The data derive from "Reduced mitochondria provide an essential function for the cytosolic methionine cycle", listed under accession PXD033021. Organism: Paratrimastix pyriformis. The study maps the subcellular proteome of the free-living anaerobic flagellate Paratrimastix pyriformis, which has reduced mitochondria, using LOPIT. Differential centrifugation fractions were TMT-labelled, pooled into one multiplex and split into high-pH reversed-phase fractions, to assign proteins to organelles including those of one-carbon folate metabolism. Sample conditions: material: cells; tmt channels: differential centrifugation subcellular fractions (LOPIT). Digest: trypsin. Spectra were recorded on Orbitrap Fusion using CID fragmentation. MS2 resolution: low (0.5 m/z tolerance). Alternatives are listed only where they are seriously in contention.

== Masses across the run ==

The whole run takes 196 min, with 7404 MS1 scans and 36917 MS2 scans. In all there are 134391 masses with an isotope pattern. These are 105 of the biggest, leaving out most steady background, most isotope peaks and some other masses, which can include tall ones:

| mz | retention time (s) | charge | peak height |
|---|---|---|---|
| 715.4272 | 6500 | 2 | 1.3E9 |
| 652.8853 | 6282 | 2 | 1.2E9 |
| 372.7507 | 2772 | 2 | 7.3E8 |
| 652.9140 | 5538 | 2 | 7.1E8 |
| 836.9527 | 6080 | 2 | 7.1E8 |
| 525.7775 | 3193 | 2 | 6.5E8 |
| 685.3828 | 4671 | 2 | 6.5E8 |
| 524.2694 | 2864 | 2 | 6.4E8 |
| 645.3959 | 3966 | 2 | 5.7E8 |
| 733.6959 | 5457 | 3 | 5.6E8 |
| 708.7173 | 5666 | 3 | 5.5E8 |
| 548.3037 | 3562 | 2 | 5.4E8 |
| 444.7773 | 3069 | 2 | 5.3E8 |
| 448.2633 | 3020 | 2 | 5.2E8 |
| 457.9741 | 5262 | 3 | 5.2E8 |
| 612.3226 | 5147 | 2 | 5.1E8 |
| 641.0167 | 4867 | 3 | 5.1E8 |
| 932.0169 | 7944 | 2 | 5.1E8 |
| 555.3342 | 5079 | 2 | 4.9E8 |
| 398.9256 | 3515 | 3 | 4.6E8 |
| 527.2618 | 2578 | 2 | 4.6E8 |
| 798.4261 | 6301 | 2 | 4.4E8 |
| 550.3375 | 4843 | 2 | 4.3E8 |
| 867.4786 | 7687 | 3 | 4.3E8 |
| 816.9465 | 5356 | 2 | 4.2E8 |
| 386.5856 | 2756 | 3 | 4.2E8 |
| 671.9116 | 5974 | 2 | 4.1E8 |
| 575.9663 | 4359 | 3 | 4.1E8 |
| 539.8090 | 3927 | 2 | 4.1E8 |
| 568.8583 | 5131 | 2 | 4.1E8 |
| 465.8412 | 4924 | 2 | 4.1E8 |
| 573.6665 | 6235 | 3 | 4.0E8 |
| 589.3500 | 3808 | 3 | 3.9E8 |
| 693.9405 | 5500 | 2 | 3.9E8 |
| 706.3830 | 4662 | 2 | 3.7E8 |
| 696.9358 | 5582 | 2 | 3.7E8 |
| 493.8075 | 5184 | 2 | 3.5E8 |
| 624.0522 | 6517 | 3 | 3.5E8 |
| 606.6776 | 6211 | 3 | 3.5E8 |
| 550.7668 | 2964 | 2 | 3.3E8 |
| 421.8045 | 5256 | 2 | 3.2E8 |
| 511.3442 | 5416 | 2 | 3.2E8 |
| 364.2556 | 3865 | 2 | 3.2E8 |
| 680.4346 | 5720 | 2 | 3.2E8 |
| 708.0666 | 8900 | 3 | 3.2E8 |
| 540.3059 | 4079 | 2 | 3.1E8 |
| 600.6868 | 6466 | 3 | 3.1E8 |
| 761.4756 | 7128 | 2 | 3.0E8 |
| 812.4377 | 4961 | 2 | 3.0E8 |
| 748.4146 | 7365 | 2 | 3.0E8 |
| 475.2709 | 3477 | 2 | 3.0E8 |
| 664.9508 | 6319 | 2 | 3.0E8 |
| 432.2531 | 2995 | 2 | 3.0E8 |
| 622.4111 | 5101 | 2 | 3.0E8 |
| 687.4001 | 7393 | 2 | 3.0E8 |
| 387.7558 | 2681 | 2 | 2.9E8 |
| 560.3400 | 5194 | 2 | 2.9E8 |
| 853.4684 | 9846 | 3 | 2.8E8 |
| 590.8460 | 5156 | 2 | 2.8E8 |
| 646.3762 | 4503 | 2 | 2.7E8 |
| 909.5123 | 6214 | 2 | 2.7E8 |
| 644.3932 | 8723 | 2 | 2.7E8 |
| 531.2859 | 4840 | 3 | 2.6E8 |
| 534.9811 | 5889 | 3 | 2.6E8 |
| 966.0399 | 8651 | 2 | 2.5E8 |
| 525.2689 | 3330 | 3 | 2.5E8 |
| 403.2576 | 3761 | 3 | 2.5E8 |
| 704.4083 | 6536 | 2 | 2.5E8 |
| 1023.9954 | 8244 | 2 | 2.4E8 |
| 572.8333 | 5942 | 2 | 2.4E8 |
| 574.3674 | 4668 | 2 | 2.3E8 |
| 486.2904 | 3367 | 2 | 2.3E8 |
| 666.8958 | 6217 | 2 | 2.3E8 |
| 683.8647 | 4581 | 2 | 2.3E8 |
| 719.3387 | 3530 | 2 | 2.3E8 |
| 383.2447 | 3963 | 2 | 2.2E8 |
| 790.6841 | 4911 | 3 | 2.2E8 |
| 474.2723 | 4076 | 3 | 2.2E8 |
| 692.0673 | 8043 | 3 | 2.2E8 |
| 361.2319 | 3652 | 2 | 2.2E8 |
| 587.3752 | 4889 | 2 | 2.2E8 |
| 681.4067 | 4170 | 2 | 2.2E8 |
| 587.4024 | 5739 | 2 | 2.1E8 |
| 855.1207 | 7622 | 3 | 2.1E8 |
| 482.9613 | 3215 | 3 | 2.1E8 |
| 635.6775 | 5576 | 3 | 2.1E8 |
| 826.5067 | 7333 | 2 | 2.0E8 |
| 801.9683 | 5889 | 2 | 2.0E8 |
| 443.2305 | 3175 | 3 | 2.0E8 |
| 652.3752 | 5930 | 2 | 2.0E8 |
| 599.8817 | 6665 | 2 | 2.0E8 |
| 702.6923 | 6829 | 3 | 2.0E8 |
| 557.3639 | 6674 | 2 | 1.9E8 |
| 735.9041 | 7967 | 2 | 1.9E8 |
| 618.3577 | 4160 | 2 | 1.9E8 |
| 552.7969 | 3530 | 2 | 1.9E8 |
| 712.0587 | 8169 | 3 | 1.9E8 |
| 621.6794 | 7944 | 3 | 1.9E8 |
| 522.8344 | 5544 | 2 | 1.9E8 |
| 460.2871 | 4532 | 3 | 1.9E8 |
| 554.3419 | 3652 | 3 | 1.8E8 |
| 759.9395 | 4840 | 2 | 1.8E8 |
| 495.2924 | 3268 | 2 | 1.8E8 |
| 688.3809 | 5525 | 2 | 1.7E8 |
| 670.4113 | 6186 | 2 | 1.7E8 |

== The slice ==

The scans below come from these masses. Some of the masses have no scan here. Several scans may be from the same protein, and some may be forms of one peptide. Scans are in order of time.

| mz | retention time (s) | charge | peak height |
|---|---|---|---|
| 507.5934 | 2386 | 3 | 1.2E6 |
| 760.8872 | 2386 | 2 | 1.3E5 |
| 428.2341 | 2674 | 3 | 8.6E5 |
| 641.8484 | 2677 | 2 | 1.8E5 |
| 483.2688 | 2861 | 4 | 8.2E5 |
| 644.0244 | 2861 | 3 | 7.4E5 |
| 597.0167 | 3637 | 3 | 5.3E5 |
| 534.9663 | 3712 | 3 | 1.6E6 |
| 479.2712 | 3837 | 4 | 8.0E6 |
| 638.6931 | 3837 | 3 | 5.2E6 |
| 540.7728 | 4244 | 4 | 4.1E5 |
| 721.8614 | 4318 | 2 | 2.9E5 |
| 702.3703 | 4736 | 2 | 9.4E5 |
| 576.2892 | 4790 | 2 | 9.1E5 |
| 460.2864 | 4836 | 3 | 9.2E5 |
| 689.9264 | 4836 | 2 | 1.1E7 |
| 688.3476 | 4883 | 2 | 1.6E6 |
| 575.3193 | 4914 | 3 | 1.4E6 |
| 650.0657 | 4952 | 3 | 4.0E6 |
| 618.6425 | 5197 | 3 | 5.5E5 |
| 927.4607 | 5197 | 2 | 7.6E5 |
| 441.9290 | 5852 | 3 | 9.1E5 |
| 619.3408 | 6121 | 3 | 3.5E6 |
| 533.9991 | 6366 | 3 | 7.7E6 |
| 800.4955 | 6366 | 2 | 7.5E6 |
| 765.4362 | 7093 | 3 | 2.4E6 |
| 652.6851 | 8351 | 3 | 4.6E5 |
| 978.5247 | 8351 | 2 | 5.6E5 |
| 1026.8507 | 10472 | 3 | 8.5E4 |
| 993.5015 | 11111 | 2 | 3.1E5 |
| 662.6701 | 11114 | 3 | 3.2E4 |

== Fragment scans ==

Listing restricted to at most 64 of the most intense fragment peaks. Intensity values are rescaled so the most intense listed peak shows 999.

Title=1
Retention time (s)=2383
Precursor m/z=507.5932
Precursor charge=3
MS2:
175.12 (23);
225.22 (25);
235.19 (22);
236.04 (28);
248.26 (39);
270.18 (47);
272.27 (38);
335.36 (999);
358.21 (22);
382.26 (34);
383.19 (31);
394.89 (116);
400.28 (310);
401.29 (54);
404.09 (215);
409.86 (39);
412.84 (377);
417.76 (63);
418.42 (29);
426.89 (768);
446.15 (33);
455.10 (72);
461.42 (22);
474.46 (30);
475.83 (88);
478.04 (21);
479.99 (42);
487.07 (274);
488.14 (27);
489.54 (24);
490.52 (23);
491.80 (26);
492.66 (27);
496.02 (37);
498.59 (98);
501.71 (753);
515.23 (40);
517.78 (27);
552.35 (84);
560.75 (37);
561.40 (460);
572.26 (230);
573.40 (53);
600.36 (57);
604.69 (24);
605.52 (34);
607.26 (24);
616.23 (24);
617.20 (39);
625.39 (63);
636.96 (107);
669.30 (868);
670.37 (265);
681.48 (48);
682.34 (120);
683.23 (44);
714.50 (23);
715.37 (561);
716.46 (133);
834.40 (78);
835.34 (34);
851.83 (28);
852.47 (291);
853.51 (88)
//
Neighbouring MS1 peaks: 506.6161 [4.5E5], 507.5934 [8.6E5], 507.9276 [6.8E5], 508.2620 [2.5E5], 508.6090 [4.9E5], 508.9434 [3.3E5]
What it could be:
#1 (tmt)-QELDHPGDQPR (99%)
Annotation:
175.12,y1
272.27,y2
335.36,y6++
358.21,b1
394.89,y7-H2O++
400.28,y3
401.29,y3 M+1
404.09,y7++
426.89,b5++
501.71,p-H2O+++
515.23,y4
517.78,y9++
552.35,b8-H2O++
561.40,b8++
572.26,y5
573.40,y5 M+1
600.36,b3
625.39,b9++
669.30,y6
670.37,y6 M+1
715.37,b4
716.46,b4 M+1
834.40,b5-H2O
835.34,b5-H2O M+1
852.47,b5
853.51,b5 M+1

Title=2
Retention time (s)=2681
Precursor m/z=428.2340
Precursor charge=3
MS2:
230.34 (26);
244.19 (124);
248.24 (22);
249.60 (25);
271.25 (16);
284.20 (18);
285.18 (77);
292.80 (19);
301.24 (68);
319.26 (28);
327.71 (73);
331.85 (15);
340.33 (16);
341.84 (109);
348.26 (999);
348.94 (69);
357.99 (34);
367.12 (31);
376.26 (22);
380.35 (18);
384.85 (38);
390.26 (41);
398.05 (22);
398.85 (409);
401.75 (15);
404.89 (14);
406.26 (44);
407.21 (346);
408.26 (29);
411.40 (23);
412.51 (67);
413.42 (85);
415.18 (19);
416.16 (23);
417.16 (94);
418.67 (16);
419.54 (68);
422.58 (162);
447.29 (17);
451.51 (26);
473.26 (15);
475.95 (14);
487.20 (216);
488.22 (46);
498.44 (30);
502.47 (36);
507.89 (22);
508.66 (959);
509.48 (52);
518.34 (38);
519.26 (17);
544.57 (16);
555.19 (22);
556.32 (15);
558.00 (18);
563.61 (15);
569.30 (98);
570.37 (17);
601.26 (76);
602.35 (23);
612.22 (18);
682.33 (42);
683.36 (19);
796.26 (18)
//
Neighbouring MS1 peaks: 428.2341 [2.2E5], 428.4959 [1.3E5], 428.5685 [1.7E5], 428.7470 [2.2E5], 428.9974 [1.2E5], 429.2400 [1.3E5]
What it could be:
#1 (tmt)-HMAINPASGR (99%)
Annotation:
244.19,y5++
249.60,b2++
319.26,y3
341.84,b4++
367.12,b1
398.85,b5++
422.58,p-H2O+++
487.20,y5
488.22,y5 M+1
569.30,b3
570.37,b3 M+1
601.26,y6
602.35,y6 M+1
682.33,b4
683.36,b4 M+1

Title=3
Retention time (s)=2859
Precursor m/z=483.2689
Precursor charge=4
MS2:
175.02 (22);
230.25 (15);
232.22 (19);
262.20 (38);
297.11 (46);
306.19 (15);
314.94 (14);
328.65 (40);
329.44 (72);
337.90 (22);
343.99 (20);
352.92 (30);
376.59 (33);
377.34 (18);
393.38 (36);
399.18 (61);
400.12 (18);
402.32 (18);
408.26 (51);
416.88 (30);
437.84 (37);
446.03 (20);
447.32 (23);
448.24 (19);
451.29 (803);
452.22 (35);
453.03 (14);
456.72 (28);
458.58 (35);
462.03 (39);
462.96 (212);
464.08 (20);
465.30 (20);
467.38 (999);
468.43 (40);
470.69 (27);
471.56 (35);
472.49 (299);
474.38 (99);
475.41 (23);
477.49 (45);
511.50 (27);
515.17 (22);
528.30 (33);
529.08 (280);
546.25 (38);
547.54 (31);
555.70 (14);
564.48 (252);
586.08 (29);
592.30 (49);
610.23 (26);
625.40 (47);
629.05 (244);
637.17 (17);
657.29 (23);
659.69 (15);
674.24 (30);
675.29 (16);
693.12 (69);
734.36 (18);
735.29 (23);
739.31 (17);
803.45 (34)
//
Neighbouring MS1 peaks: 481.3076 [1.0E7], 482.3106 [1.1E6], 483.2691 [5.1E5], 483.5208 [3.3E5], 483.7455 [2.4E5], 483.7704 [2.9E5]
What it could be:
#1 (tmt)-K(tmt)VEQLAEQM(ox)HSR (99%)
Annotation:
175.02,y1
262.20,y2
399.18,y3
400.12,y3 M+1
437.84,y7++
472.49,b4++
529.08,b5++ or y4-NH3
546.25,y4
564.48,b6++
629.05,b7++
674.24,y5
675.29,y5 M+1
693.12,b8++
803.45,y6

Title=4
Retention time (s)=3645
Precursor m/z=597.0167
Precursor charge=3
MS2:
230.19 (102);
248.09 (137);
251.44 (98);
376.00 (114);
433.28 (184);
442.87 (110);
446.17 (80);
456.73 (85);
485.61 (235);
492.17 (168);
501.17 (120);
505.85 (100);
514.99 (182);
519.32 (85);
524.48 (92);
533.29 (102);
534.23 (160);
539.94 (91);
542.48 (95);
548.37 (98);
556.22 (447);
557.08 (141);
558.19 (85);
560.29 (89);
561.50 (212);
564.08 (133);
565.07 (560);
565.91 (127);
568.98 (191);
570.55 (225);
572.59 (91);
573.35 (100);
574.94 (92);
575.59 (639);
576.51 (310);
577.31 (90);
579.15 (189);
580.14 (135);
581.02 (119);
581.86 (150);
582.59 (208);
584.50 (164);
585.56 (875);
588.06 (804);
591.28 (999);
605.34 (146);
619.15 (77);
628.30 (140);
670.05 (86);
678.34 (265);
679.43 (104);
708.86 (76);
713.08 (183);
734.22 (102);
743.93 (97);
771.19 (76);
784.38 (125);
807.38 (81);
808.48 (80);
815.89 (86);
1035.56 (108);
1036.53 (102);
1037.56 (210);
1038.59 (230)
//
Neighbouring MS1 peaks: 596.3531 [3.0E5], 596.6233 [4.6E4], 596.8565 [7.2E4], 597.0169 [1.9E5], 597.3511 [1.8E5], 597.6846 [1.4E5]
What it could be:
#1 (tmt)-RDVIAQAQSGTGK(tmt) (99%)
Annotation:
433.28,y2
456.73,b6++
492.17,b7++
501.17,b2
534.23,y3
556.22,b8++
591.28,y4
619.15,b10-H2O++
628.30,b10++
678.34,y5
679.43,y5 M+1
784.38,b5

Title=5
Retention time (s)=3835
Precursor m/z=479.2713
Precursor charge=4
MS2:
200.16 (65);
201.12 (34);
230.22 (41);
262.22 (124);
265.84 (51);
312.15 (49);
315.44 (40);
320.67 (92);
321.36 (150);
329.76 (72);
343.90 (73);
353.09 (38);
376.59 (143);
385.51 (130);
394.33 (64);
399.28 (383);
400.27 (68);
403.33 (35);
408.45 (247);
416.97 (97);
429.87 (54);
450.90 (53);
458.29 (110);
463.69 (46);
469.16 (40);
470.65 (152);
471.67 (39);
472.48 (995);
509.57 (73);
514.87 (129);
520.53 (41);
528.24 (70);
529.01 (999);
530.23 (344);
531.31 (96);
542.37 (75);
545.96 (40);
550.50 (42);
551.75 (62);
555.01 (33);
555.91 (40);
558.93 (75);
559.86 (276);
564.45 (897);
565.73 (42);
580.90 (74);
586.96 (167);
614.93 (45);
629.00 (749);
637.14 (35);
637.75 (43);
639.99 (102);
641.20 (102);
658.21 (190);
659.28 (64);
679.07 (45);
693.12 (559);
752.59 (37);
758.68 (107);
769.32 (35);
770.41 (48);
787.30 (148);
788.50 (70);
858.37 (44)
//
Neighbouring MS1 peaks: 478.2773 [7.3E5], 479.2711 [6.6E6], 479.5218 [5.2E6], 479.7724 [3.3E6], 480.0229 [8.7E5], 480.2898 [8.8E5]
Against scan 3, the neutral mass is about 15.99 Da lighter. The peaks in common include scan 3's b4++, b6++, b7++, b8++, y2 and y3. Shifted by that mass, divided by the ion's charge: scan 3's y5 to 658.21, y6 to 787.30, y7++ to 429.87.
What it could be:
#1 (tmt)-K(tmt)VEQLAEQMHSR (99%)
Annotation:
262.22,y2
394.33,y6++
399.28,y3
400.27,y3 M+1
408.45,b3++
429.87,y7++
472.48,b4++
529.01,b5++
564.45,b6++
614.93,y10++
629.00,b7++
641.20,y5-NH3
658.21,y5
659.28,y5 M+1
693.12,b8++
758.68,b9++
787.30,y6
788.50,y6 M+1
858.37,y7

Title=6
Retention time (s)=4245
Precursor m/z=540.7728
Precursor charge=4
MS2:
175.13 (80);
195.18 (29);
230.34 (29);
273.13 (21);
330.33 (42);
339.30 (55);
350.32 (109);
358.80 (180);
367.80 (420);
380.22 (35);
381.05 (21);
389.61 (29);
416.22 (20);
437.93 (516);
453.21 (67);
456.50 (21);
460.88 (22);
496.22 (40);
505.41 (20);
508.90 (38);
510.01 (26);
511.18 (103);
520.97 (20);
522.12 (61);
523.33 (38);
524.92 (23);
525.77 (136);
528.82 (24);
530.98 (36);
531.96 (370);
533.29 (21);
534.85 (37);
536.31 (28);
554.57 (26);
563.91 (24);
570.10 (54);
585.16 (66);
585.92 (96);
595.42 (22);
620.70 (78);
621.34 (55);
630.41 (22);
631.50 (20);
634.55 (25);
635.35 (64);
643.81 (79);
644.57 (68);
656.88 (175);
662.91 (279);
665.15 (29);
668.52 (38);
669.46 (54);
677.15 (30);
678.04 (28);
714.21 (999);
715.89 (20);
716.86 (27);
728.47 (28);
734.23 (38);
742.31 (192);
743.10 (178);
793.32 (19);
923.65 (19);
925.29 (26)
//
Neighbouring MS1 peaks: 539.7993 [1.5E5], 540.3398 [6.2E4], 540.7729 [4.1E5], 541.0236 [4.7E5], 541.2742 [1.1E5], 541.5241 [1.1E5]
What it could be:
#1 (tmt)-ELMRDPVVAADGHSYDR (99%)
Annotation:
175.13,y1
367.80,y6++
437.93,b5++
453.21,y3
460.88,y8++
496.22,y9++
643.81,y12++
662.91,b16+++
714.21,b11++
734.23,y6
742.31,b12++ or b4-NH3

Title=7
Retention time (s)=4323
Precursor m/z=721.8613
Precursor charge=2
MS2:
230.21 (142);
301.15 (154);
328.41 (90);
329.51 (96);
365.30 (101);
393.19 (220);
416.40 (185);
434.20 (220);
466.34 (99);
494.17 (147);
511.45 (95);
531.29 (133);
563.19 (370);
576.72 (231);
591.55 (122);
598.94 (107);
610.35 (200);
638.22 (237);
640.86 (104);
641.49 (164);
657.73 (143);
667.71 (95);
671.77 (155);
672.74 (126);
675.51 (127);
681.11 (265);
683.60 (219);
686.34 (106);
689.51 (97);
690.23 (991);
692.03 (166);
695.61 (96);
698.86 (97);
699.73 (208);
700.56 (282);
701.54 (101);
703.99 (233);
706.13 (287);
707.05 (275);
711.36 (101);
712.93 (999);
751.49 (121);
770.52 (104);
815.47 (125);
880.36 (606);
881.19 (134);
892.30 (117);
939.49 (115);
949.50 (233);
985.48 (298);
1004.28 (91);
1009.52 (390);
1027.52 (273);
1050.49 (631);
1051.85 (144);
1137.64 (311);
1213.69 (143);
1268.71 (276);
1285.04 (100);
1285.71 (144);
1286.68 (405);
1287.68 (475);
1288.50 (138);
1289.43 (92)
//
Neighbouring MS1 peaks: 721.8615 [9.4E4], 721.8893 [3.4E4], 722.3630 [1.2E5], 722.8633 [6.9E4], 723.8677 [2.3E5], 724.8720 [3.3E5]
What it could be:
#1 (tmt)-YTGSLEEQMR (99%)
Annotation:
365.30,a1
393.19,b1
434.20,y3
466.34,a2
494.17,b2
563.19,y4
610.35,a4
638.22,b4
712.93,p-H2O++
751.49,b5
880.36,b6
881.19,b6 M+1
892.30,y7
949.50,y8
1009.52,b7
1050.49,y9
1137.64,b8
1268.71,b9

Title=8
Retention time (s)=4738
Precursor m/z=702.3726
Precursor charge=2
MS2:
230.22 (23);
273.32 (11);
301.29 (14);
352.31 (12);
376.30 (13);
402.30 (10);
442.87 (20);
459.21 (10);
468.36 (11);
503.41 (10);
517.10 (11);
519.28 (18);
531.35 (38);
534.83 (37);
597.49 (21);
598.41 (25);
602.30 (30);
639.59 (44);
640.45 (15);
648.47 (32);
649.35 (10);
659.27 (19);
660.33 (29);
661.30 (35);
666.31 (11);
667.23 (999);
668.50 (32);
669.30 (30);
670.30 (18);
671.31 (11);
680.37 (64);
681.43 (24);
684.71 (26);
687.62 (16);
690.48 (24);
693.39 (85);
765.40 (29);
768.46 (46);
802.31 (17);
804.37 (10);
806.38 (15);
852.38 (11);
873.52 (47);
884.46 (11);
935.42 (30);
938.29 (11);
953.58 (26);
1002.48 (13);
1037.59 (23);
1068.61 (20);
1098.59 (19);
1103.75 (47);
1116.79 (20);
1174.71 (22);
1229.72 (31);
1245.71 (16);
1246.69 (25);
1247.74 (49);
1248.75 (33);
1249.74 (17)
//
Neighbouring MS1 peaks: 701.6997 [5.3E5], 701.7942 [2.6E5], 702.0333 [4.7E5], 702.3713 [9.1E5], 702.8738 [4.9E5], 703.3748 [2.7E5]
What it could be:
#1 (tmt)-ATEAYSTYLR (99%)
Annotation:
531.35,b3
602.30,b4
639.59,y5
640.45,y5 M+1
693.39,p-H2O++
765.40,b5
873.52,y7
935.42,b7-H2O
953.58,b7
1103.75,y9
1116.79,b8
1229.72,b9

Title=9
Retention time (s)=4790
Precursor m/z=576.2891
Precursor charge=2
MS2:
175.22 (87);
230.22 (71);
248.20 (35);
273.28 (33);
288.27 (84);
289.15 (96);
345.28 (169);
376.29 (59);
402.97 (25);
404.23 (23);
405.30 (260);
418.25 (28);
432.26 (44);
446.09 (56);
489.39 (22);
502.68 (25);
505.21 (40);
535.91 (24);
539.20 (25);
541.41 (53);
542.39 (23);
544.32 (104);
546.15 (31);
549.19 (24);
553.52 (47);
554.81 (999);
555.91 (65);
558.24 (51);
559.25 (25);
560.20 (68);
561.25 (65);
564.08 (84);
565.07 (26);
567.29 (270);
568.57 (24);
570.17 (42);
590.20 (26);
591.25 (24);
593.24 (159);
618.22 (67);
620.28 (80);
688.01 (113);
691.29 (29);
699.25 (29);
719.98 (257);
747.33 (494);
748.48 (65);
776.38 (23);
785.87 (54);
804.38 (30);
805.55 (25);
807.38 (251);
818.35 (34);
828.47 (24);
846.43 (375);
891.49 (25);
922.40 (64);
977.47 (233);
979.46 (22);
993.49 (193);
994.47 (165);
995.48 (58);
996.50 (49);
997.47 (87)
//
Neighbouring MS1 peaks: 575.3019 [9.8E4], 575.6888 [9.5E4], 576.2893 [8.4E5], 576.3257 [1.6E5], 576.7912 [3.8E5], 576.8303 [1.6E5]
What it could be:
#1 (tmt)-DSWEVMR (98%)
Annotation:
175.22,y1
288.27,y2-H2O
289.15,y2-NH3
345.28,b1
405.30,y3
432.26,b2
567.29,p-H2O++
590.20,a3
618.22,b3
747.33,b4
748.48,b4 M+1
807.38,y6
828.47,b5-H2O
846.43,b5
977.47,b6

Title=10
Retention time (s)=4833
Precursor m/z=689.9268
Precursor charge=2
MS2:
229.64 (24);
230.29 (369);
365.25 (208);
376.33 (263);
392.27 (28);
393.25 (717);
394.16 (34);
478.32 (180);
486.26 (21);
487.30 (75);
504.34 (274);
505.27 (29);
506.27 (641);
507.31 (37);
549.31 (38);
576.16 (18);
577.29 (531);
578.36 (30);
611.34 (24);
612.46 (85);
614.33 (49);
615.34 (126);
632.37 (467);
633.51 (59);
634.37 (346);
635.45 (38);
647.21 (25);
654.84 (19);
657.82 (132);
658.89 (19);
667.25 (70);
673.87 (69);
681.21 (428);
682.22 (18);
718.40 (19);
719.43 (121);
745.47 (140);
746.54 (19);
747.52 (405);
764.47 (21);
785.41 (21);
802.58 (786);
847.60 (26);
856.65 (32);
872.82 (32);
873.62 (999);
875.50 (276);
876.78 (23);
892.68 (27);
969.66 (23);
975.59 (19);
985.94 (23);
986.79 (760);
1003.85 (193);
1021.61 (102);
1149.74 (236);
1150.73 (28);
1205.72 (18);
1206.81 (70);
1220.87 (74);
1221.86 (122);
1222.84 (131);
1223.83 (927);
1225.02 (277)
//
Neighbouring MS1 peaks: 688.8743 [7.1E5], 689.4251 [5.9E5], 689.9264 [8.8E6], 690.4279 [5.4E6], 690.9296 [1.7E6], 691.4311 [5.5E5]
What it could be:
#1 (tmt)-YIAGIQQK(tmt) (99%)
Annotation:
365.25,a1
376.33,y1
393.25,b1
394.16,b1 M+1
478.32,a2
486.26,y2-H2O
487.30,y2-NH3
504.34,y2
505.27,y2 M+1
506.27,b2
507.31,b2 M+1
549.31,a3
577.29,b3
578.36,b3 M+1
614.33,y3-H2O
615.34,y3-NH3
632.37,y3
633.51,y3 M+1
634.37,b4
635.45,b4 M+1
681.21,p-H2O++
719.43,a5
745.47,y4
746.54,y4 M+1
747.52,b5
785.41,y5-NH3
802.58,y5
847.60,a6
856.65,y6-NH3
873.62,y6
875.50,b6
969.66,y7-NH3
986.79,y7

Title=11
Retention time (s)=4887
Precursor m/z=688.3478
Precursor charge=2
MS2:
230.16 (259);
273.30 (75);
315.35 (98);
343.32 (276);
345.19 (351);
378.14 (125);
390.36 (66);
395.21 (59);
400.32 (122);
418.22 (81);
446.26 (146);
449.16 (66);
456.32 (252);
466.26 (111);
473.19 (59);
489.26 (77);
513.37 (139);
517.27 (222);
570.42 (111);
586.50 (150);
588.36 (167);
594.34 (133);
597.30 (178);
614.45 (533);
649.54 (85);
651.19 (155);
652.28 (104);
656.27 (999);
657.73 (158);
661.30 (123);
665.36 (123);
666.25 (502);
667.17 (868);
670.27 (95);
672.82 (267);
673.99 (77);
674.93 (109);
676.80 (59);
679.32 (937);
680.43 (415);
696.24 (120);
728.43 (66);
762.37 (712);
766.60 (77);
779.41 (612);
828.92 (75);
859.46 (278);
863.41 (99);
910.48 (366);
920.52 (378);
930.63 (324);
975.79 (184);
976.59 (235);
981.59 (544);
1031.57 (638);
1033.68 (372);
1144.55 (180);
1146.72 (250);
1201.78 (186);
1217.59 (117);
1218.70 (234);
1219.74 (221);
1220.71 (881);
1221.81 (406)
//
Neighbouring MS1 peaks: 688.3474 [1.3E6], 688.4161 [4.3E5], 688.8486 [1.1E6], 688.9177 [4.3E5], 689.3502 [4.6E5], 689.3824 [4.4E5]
What it could be:
#1 (tmt)-DTAYVMAYGR (99%)
Annotation:
345.19,b1
378.14,y3-NH3
395.21,y3
418.22,a2
446.26,b2
449.16,y4-NH3
466.26,y4
489.26,a3
517.27,b3
597.30,y5
679.32,p-H2O++
779.41,b5
859.46,y7
910.48,b6
930.63,y8
981.59,b7
1031.57,y9
1144.55,b8
1201.78,b9

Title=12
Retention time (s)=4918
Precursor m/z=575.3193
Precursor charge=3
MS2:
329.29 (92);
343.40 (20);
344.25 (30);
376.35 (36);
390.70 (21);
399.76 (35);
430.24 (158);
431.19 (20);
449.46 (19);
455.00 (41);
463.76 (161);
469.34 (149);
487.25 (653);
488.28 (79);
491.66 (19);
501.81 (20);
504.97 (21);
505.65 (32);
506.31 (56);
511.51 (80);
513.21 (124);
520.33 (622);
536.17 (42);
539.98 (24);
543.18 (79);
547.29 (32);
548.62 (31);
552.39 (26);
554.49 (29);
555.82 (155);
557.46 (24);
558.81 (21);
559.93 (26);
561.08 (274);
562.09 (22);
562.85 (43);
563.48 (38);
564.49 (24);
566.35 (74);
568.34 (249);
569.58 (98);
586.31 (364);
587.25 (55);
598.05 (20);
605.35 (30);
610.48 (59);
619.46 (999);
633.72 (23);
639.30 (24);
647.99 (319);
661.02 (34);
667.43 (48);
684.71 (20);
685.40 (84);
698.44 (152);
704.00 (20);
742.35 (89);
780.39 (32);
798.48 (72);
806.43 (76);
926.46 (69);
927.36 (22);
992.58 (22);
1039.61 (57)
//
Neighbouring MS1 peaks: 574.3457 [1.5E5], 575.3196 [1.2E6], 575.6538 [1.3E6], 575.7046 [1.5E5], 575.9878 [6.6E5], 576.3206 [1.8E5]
What it could be:
#1 NLREDGIQIVVGTPGR (99%)
Annotation:
329.29,y3
430.24,y4
431.19,y4 M+1
463.76,b8++ or y9++
469.34,y5-H2O
487.25,y5
488.28,y5 M+1
511.51,b9-H2O++ or y10-H2O++
513.21,b4
520.33,y10++ or b9++
561.08,b10-H2O++
568.34,y6-H2O
586.31,y6
587.25,y6 M+1
619.46,b11++
647.99,b12++
685.40,y7
698.44,b13++

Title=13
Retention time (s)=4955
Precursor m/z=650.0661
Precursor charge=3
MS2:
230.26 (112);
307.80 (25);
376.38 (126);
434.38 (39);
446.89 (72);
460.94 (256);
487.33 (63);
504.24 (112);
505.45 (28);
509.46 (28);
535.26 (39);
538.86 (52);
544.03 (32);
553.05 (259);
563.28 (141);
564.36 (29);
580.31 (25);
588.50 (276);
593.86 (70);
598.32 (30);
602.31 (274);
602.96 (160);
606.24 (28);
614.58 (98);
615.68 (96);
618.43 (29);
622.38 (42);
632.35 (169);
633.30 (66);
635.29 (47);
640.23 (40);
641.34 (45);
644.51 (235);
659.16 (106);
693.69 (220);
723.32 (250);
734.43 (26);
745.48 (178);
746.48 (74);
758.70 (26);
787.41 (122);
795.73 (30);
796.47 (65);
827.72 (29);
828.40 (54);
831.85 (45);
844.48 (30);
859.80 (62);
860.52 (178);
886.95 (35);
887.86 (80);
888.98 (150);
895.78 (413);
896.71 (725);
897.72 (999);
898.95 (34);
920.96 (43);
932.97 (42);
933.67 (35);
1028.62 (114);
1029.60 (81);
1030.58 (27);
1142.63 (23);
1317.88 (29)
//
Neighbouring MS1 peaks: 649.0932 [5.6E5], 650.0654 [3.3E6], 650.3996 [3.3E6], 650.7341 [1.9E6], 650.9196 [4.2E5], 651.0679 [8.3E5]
What it could be:
#1 (tmt)-GFEK(tmt)PSVIQQK(tmt) (99%)
Annotation:
376.38,y1
434.38,b2
460.94,b4++
487.33,y2-NH3
504.24,y2
509.46,b5++
535.26,a3
553.05,b6++
563.28,b3
564.36,b3 M+1
602.31,b7++
632.35,y3
633.30,y3 M+1
659.16,b8++
693.69,y8++
723.32,b9++
745.48,y4
746.48,y4 M+1
787.41,b10++
844.48,y5
1028.62,y7
1029.60,y7 M+1

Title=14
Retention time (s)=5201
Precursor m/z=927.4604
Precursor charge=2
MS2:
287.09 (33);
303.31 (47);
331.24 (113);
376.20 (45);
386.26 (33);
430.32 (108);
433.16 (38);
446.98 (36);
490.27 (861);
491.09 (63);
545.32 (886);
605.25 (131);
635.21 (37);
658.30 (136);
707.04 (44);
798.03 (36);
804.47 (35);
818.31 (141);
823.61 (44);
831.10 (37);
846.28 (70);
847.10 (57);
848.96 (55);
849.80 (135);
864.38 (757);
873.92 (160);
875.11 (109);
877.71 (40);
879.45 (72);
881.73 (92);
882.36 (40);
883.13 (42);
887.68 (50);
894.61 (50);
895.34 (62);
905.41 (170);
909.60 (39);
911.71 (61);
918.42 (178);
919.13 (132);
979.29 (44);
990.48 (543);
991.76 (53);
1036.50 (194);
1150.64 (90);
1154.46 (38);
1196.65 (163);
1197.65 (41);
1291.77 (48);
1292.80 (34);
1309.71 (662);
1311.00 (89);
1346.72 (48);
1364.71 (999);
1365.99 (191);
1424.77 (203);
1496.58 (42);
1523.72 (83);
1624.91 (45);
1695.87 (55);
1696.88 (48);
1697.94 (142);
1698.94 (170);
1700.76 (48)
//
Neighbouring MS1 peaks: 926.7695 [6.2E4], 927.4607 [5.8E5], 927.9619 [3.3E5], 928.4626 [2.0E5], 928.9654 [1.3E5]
What it could be:
#1 (tmt)-TVDLC(cam)GDC(cam)VDGGK(tmt) (99%)
Annotation:
303.31,a1
331.24,b1
376.20,y1
430.32,b2
433.16,y2
490.27,y3
491.09,y3 M+1
545.32,b3
605.25,y4
658.30,b4
818.31,b5
864.38,y6
918.42,p-H2O++
979.29,y7
990.48,b7
1036.50,y8
1150.64,b8
1196.65,y9
1197.65,y9 M+1
1291.77,y10-H2O
1292.80,y10-H2O M+1
1309.71,y10
1346.72,b10-H2O
1364.71,b10
1424.77,y11
1523.72,y12

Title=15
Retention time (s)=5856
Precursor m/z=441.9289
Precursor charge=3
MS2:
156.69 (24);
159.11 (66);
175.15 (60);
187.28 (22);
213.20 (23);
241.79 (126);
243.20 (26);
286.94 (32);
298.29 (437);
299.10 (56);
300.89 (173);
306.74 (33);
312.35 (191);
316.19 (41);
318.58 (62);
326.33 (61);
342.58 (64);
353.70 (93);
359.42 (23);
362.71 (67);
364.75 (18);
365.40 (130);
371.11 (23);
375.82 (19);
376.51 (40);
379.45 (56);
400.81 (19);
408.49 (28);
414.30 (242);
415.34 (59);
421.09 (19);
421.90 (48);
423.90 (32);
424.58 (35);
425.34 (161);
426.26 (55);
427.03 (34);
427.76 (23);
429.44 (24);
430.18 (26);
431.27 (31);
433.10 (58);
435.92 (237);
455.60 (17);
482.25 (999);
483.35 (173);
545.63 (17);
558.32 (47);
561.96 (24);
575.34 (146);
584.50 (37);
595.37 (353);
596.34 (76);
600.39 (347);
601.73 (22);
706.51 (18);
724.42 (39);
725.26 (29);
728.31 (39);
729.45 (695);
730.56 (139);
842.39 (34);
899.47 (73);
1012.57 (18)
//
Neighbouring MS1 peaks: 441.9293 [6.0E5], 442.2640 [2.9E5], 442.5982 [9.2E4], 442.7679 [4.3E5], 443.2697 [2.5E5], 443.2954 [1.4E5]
What it could be:
#1 (tmt)-AIWELGLHR (99%)
Annotation:
156.69,y2++
159.11,Imm-W
175.15,y1
213.20,y3++
241.79,y4++
298.29,y5++
300.89,b3++
312.35,y2
353.70,y6-H2O++
362.71,y6++
365.40,b4++
414.30,b2
415.34,b2 M+1
421.90,b5++
425.34,y3
426.26,y3 M+1
435.92,p-H2O+++
482.25,y4
483.35,y4 M+1
575.34,b8++
595.37,y5
596.34,y5 M+1
600.39,b3
724.42,y6
729.45,b4
730.56,b4 M+1
899.47,b6
1012.57,b7

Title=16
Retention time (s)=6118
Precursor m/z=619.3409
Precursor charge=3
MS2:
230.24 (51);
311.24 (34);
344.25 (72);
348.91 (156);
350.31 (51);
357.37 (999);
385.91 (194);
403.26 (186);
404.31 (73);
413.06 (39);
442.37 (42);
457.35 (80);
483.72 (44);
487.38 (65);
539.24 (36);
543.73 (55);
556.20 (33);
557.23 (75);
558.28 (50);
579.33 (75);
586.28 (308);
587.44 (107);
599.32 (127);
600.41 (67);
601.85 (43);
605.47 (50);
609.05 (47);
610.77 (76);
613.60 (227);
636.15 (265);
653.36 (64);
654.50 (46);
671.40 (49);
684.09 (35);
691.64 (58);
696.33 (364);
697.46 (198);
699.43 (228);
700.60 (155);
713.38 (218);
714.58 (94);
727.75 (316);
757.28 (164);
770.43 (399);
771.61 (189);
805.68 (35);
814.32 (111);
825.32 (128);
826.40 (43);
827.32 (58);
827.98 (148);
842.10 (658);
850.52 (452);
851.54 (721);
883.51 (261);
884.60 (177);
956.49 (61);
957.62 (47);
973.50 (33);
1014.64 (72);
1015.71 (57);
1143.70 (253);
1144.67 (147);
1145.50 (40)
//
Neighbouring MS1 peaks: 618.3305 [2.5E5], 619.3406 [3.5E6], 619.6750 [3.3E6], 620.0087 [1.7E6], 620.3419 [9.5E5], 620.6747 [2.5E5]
What it could be:
#1 (tmt)-NLEIALMEPGRPMR (99%)
Annotation:
344.25,b1
357.37,y6++
385.91,b5++
403.26,y3
457.35,b2
487.38,y8++
543.73,y9++
579.33,y10++
586.28,b3
587.44,b3 M+1
599.32,y5-NH3
600.41,y5-NH3 M+1
613.60,p-H2O+++
636.15,y11++
671.40,a4
696.33,y6-NH3
697.46,y6-NH3 M+1
699.43,b4
713.38,y6
714.58,y6 M+1
727.75,b11++
757.28,y13++
770.43,b5
771.61,b5 M+1
883.51,b6
884.60,b6 M+1
973.50,y8
1014.64,b7
1015.71,b7 M+1
1143.70,b8
1144.67,b8 M+1

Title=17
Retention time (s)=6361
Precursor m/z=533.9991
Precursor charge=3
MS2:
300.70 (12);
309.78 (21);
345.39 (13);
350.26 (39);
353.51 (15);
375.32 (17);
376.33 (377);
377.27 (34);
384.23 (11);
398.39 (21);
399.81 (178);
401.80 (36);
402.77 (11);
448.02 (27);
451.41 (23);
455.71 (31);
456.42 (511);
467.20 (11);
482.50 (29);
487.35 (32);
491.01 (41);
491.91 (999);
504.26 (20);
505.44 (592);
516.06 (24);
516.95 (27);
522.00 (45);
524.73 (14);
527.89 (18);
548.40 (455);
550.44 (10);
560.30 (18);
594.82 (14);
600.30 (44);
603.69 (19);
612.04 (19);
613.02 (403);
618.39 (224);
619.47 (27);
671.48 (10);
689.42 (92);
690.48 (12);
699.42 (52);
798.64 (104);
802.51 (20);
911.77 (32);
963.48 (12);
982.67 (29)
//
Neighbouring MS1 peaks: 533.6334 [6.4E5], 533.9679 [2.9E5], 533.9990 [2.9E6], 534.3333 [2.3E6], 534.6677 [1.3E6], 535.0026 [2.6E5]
What it could be:
#1 (tmt)-GQNAVVLALEK(tmt) (99%)
Annotation:
309.78,y3++
350.26,b5++
376.33,y1
377.27,y1 M+1
398.39,b2-NH3
399.81,b6++
401.80,y5++
451.41,y6++
456.42,b7++
487.35,y2-H2O
491.91,b8++
505.44,y2
548.40,b9++
600.30,b4
613.02,b10++
618.39,y3
619.47,y3 M+1
689.42,y4
690.48,y4 M+1
699.42,b5
798.64,b6
802.51,y5
911.77,b7
982.67,b8

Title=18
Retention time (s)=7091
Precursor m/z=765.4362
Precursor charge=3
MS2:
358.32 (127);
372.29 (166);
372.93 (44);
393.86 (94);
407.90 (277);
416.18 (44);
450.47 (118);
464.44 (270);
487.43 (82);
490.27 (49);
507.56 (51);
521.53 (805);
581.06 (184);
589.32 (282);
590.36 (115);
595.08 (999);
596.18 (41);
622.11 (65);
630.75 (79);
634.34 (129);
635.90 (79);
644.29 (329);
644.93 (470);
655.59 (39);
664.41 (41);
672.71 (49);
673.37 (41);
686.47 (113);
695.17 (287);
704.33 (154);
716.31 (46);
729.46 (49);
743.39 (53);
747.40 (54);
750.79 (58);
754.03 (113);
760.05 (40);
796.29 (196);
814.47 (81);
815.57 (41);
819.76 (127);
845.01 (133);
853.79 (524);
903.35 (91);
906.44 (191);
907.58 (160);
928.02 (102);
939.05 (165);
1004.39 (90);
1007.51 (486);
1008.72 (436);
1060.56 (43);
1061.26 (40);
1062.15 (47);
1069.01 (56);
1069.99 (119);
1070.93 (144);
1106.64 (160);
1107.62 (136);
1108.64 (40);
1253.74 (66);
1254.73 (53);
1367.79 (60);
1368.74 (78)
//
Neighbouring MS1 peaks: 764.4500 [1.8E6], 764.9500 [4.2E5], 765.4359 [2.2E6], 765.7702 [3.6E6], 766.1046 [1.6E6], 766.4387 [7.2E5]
What it could be:
#1 (tmt)-K(tmt)GVAINFVTSDDVAMLR (99%)
Annotation:
372.29,b3++
407.90,b4++
464.44,b5++
490.27,y4
521.53,b6++
589.32,y5
590.36,y5 M+1
595.08,b7++
644.29,b8++ or b2
695.17,b9++
704.33,y6
729.46,b10-H2O++
743.39,b3
796.29,b11++
814.47,b4
815.57,b4 M+1
853.79,b12++
903.35,b13++
906.44,y8
1004.39,b15++
1007.51,y9
1060.56,b16++
1106.64,y10
1107.62,y10 M+1
1253.74,y11
1254.73,y11 M+1
1367.79,y12

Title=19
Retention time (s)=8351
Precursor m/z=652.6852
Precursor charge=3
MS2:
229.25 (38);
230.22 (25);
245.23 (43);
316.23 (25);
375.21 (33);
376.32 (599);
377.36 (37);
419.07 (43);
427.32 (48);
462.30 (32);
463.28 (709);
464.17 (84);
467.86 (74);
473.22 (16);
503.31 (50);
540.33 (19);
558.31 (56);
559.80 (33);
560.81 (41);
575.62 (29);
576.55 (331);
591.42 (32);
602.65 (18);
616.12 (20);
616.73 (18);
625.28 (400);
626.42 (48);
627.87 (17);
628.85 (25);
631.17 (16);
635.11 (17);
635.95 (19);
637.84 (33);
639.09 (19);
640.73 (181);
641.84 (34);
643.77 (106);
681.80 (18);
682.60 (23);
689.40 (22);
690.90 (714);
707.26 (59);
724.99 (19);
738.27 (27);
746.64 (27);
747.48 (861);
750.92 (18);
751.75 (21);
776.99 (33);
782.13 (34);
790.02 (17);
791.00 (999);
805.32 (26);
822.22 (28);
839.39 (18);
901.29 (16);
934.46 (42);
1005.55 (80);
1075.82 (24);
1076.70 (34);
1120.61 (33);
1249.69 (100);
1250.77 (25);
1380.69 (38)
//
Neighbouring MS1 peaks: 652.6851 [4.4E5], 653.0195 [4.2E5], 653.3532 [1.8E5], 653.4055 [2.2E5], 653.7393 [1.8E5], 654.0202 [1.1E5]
What it could be:
#1 (tmt)-TFVLDEADEMLSK(tmt) (99%)
Annotation:
376.32,y1
377.36,y1 M+1
463.28,y2
464.17,y2 M+1
558.31,y3-H2O
560.81,b8++
576.55,y3 or y8++
625.28,b9++
689.40,y4-H2O
707.26,y4
747.48,b11++
782.13,b12-H2O++
791.00,b12++
1005.55,b7
1120.61,b8
1249.69,b9
1250.77,b9 M+1
1380.69,b10

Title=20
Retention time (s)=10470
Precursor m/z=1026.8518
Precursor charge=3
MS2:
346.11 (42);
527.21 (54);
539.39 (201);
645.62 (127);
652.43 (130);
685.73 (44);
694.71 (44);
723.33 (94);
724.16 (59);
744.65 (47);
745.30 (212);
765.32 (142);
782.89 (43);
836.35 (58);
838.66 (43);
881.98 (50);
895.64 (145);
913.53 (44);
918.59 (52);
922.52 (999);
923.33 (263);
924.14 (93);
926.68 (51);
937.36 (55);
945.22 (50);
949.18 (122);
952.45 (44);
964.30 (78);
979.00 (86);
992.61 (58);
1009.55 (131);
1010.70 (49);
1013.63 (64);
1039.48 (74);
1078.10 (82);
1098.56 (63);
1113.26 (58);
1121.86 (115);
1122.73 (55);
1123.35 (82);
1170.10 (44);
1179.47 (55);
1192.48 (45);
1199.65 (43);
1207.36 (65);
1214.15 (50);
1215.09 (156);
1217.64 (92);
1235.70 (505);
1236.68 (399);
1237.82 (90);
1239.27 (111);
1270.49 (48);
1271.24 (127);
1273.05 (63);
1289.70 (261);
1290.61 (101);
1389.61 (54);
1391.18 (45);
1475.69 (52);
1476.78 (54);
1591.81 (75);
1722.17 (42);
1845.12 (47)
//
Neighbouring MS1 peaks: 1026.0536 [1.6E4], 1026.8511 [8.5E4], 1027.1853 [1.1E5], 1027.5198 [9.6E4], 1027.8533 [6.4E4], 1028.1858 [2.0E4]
What it could be:
#1 (tmt)-WTQYGSSPVPGVDWPENLLALC(cam)GFR (99%)
Annotation:
539.39,y4
645.62,y11++ or b3
652.43,y5
723.33,y6
745.30,b12++
895.64,b14++
913.53,y16-H2O++
922.52,y16++
952.45,b6
1039.48,b7
1098.56,y20-H2O++
1113.26,b18-H2O++
1192.48,y10
1214.15,b20++
1217.64,y22++ or b9-H2O
1235.70,b9
1236.68,b9 M+1
1289.70,y11
1290.61,y11 M+1
1389.61,b11
1475.69,y12
1476.78,y12 M+1

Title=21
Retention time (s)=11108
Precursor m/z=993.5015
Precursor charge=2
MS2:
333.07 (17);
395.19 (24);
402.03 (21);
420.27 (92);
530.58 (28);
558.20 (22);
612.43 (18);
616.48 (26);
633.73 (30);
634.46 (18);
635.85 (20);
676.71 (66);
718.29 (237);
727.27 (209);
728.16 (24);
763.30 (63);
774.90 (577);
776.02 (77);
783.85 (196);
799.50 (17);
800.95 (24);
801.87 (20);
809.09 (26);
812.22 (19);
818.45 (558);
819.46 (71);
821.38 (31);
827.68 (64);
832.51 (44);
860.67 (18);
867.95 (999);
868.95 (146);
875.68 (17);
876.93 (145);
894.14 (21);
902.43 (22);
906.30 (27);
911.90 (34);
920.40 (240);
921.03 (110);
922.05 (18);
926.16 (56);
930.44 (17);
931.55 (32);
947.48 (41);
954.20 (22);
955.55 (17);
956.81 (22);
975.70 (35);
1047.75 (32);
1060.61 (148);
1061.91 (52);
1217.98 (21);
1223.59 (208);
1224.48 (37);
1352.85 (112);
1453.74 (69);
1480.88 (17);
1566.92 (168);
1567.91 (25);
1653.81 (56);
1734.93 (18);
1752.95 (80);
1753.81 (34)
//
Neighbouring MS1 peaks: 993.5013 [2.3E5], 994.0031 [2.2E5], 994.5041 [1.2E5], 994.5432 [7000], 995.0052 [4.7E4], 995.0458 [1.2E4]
What it could be:
#1 (tmt)-LDTLC(cam)DLYETLSVSQ (99%)
Annotation:
420.27,y4
616.48,y6-H2O
634.46,y6
763.30,y7
832.51,b5
947.48,b6
1060.61,b7
1223.59,b8
1224.48,b8 M+1
1352.85,b9
1453.74,b10
1566.92,b11
1567.91,b11 M+1
1653.81,b12
1734.93,b13-H2O
1752.95,b13
1753.81,b13 M+1

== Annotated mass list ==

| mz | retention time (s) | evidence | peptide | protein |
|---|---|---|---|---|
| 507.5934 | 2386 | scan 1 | (tmt)-QELDHPGDQPR | Uncharacterized protein (A0ABQ8UB89) |
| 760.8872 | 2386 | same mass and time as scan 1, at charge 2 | (tmt)-QELDHPGDQPR | Uncharacterized protein (A0ABQ8UB89) |
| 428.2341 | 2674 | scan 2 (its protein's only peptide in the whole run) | (tmt)-HMAINPASGR | GNAT family N-acetyltransferase (A0ABQ8UL56) (rests on one peptide) |
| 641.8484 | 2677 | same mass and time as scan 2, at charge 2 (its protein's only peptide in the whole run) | (tmt)-HMAINPASGR | GNAT family N-acetyltransferase (A0ABQ8UL56) (rests on one peptide) |
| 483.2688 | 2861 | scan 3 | (tmt)-K(tmt)VEQLAEQM(ox)HSR | RNA helicase (A0ABQ8UPS0) |
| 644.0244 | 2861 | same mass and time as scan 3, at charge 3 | (tmt)-K(tmt)VEQLAEQM(ox)HSR | RNA helicase (A0ABQ8UPS0) |
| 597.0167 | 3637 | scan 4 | (tmt)-RDVIAQAQSGTGK(tmt) | RNA helicase (A0ABQ8UPS0) |
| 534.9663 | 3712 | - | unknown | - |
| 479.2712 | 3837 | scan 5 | (tmt)-K(tmt)VEQLAEQMHSR | RNA helicase (A0ABQ8UPS0) |
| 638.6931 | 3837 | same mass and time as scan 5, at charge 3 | (tmt)-K(tmt)VEQLAEQMHSR | RNA helicase (A0ABQ8UPS0) |
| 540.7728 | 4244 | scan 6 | (tmt)-ELMRDPVVAADGHSYDR | U-box domain-containing protein (A0ABQ8UQ88) |
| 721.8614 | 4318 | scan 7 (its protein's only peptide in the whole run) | (tmt)-YTGSLEEQMR | Histone-lysine N-methyltransferase ATXR2 (A0ABQ8UEB8) (rests on one peptide) |
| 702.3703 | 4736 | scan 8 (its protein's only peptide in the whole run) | (tmt)-ATEAYSTYLR | Uncharacterized protein (A0ABQ8UEV8) (rests on one peptide) |
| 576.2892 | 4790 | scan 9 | (tmt)-DSWEVMR | Uncharacterized protein (A0ABQ8UB89) |
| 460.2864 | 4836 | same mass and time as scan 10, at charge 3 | (tmt)-YIAGIQQK(tmt) | Proteasome subunit alpha type (A0ABQ8UFB7) |
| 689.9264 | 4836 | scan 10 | (tmt)-YIAGIQQK(tmt) | Proteasome subunit alpha type (A0ABQ8UFB7) |
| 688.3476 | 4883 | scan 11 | (tmt)-DTAYVMAYGR | Cleavage stimulation factor subunit 3 (A0ABQ8UV28) |
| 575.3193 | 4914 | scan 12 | NLREDGIQIVVGTPGR | RNA helicase (A0ABQ8UPS0) |
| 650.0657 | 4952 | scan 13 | (tmt)-GFEK(tmt)PSVIQQK(tmt) | RNA helicase (A0ABQ8UPS0) |
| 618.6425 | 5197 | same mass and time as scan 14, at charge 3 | (tmt)-TVDLC(cam)GDC(cam)VDGGK(tmt) | U-box domain-containing protein (A0ABQ8UQ88) |
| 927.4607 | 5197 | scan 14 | (tmt)-TVDLC(cam)GDC(cam)VDGGK(tmt) | U-box domain-containing protein (A0ABQ8UQ88) |
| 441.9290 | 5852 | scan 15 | (tmt)-AIWELGLHR | Cleavage stimulation factor subunit 3 (A0ABQ8UV28) |
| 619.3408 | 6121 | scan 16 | (tmt)-NLEIALMEPGRPMR | Proteasome subunit alpha type (A0ABQ8UFB7) |
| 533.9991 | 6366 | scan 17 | (tmt)-GQNAVVLALEK(tmt) | Proteasome subunit alpha type (A0ABQ8UFB7) |
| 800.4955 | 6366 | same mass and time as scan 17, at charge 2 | (tmt)-GQNAVVLALEK(tmt) | Proteasome subunit alpha type (A0ABQ8UFB7) |
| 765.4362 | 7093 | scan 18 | (tmt)-K(tmt)GVAINFVTSDDVAMLR | RNA helicase (A0ABQ8UPS0) |
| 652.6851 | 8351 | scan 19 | (tmt)-TFVLDEADEMLSK(tmt) | RNA helicase (A0ABQ8UPS0) |
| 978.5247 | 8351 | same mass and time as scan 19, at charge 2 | (tmt)-TFVLDEADEMLSK(tmt) | RNA helicase (A0ABQ8UPS0) |
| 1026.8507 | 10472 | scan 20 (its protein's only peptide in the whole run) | (tmt)-WTQYGSSPVPGVDWPENLLALC(cam)GFR | SAM-dependent methyltransferase (A0ABQ8UFV0) (rests on one peptide) |
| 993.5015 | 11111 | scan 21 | (tmt)-LDTLC(cam)DLYETLSVSQ | RNA helicase (A0ABQ8UPS0) |
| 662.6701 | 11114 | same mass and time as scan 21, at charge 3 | (tmt)-LDTLC(cam)DLYETLSVSQ | RNA helicase (A0ABQ8UPS0) |

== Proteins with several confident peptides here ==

- Scans 1 and 9: 2 peptides of Uncharacterized protein (PAPYR_8131, A0ABQ8UB89). These scans cover residues 142-148 and 154-164 of its 218 residues.
- Scans 3, 4, 5, 12, 13, 18, 19 and 21: 7 peptides of RNA helicase (PAPYR_2619, A0ABQ8UPS0). These scans cover residues 53-63, 72-84, 148-163, 180-192, 262-276, 286-297 and 371-387 of its 409 residues.
- Scans 6 and 14: 2 peptides of U-box domain-containing protein (PAPYR_4097, A0ABQ8UQ88). These scans cover residues 134-150 and 586-598 of its 917 residues.
- Scans 10, 16 and 17: 3 peptides of Proteasome subunit alpha type (PAPYR_8417, A0ABQ8UFB7). These scans cover residues 38-48, 111-118 and 204-217 of its 276 residues.
- Scans 11 and 15: 2 peptides of Cleavage stimulation factor subunit 3 (PAPYR_179, A0ABQ8UV28). These scans cover residues 579-587 and 591-600 of its 981 residues.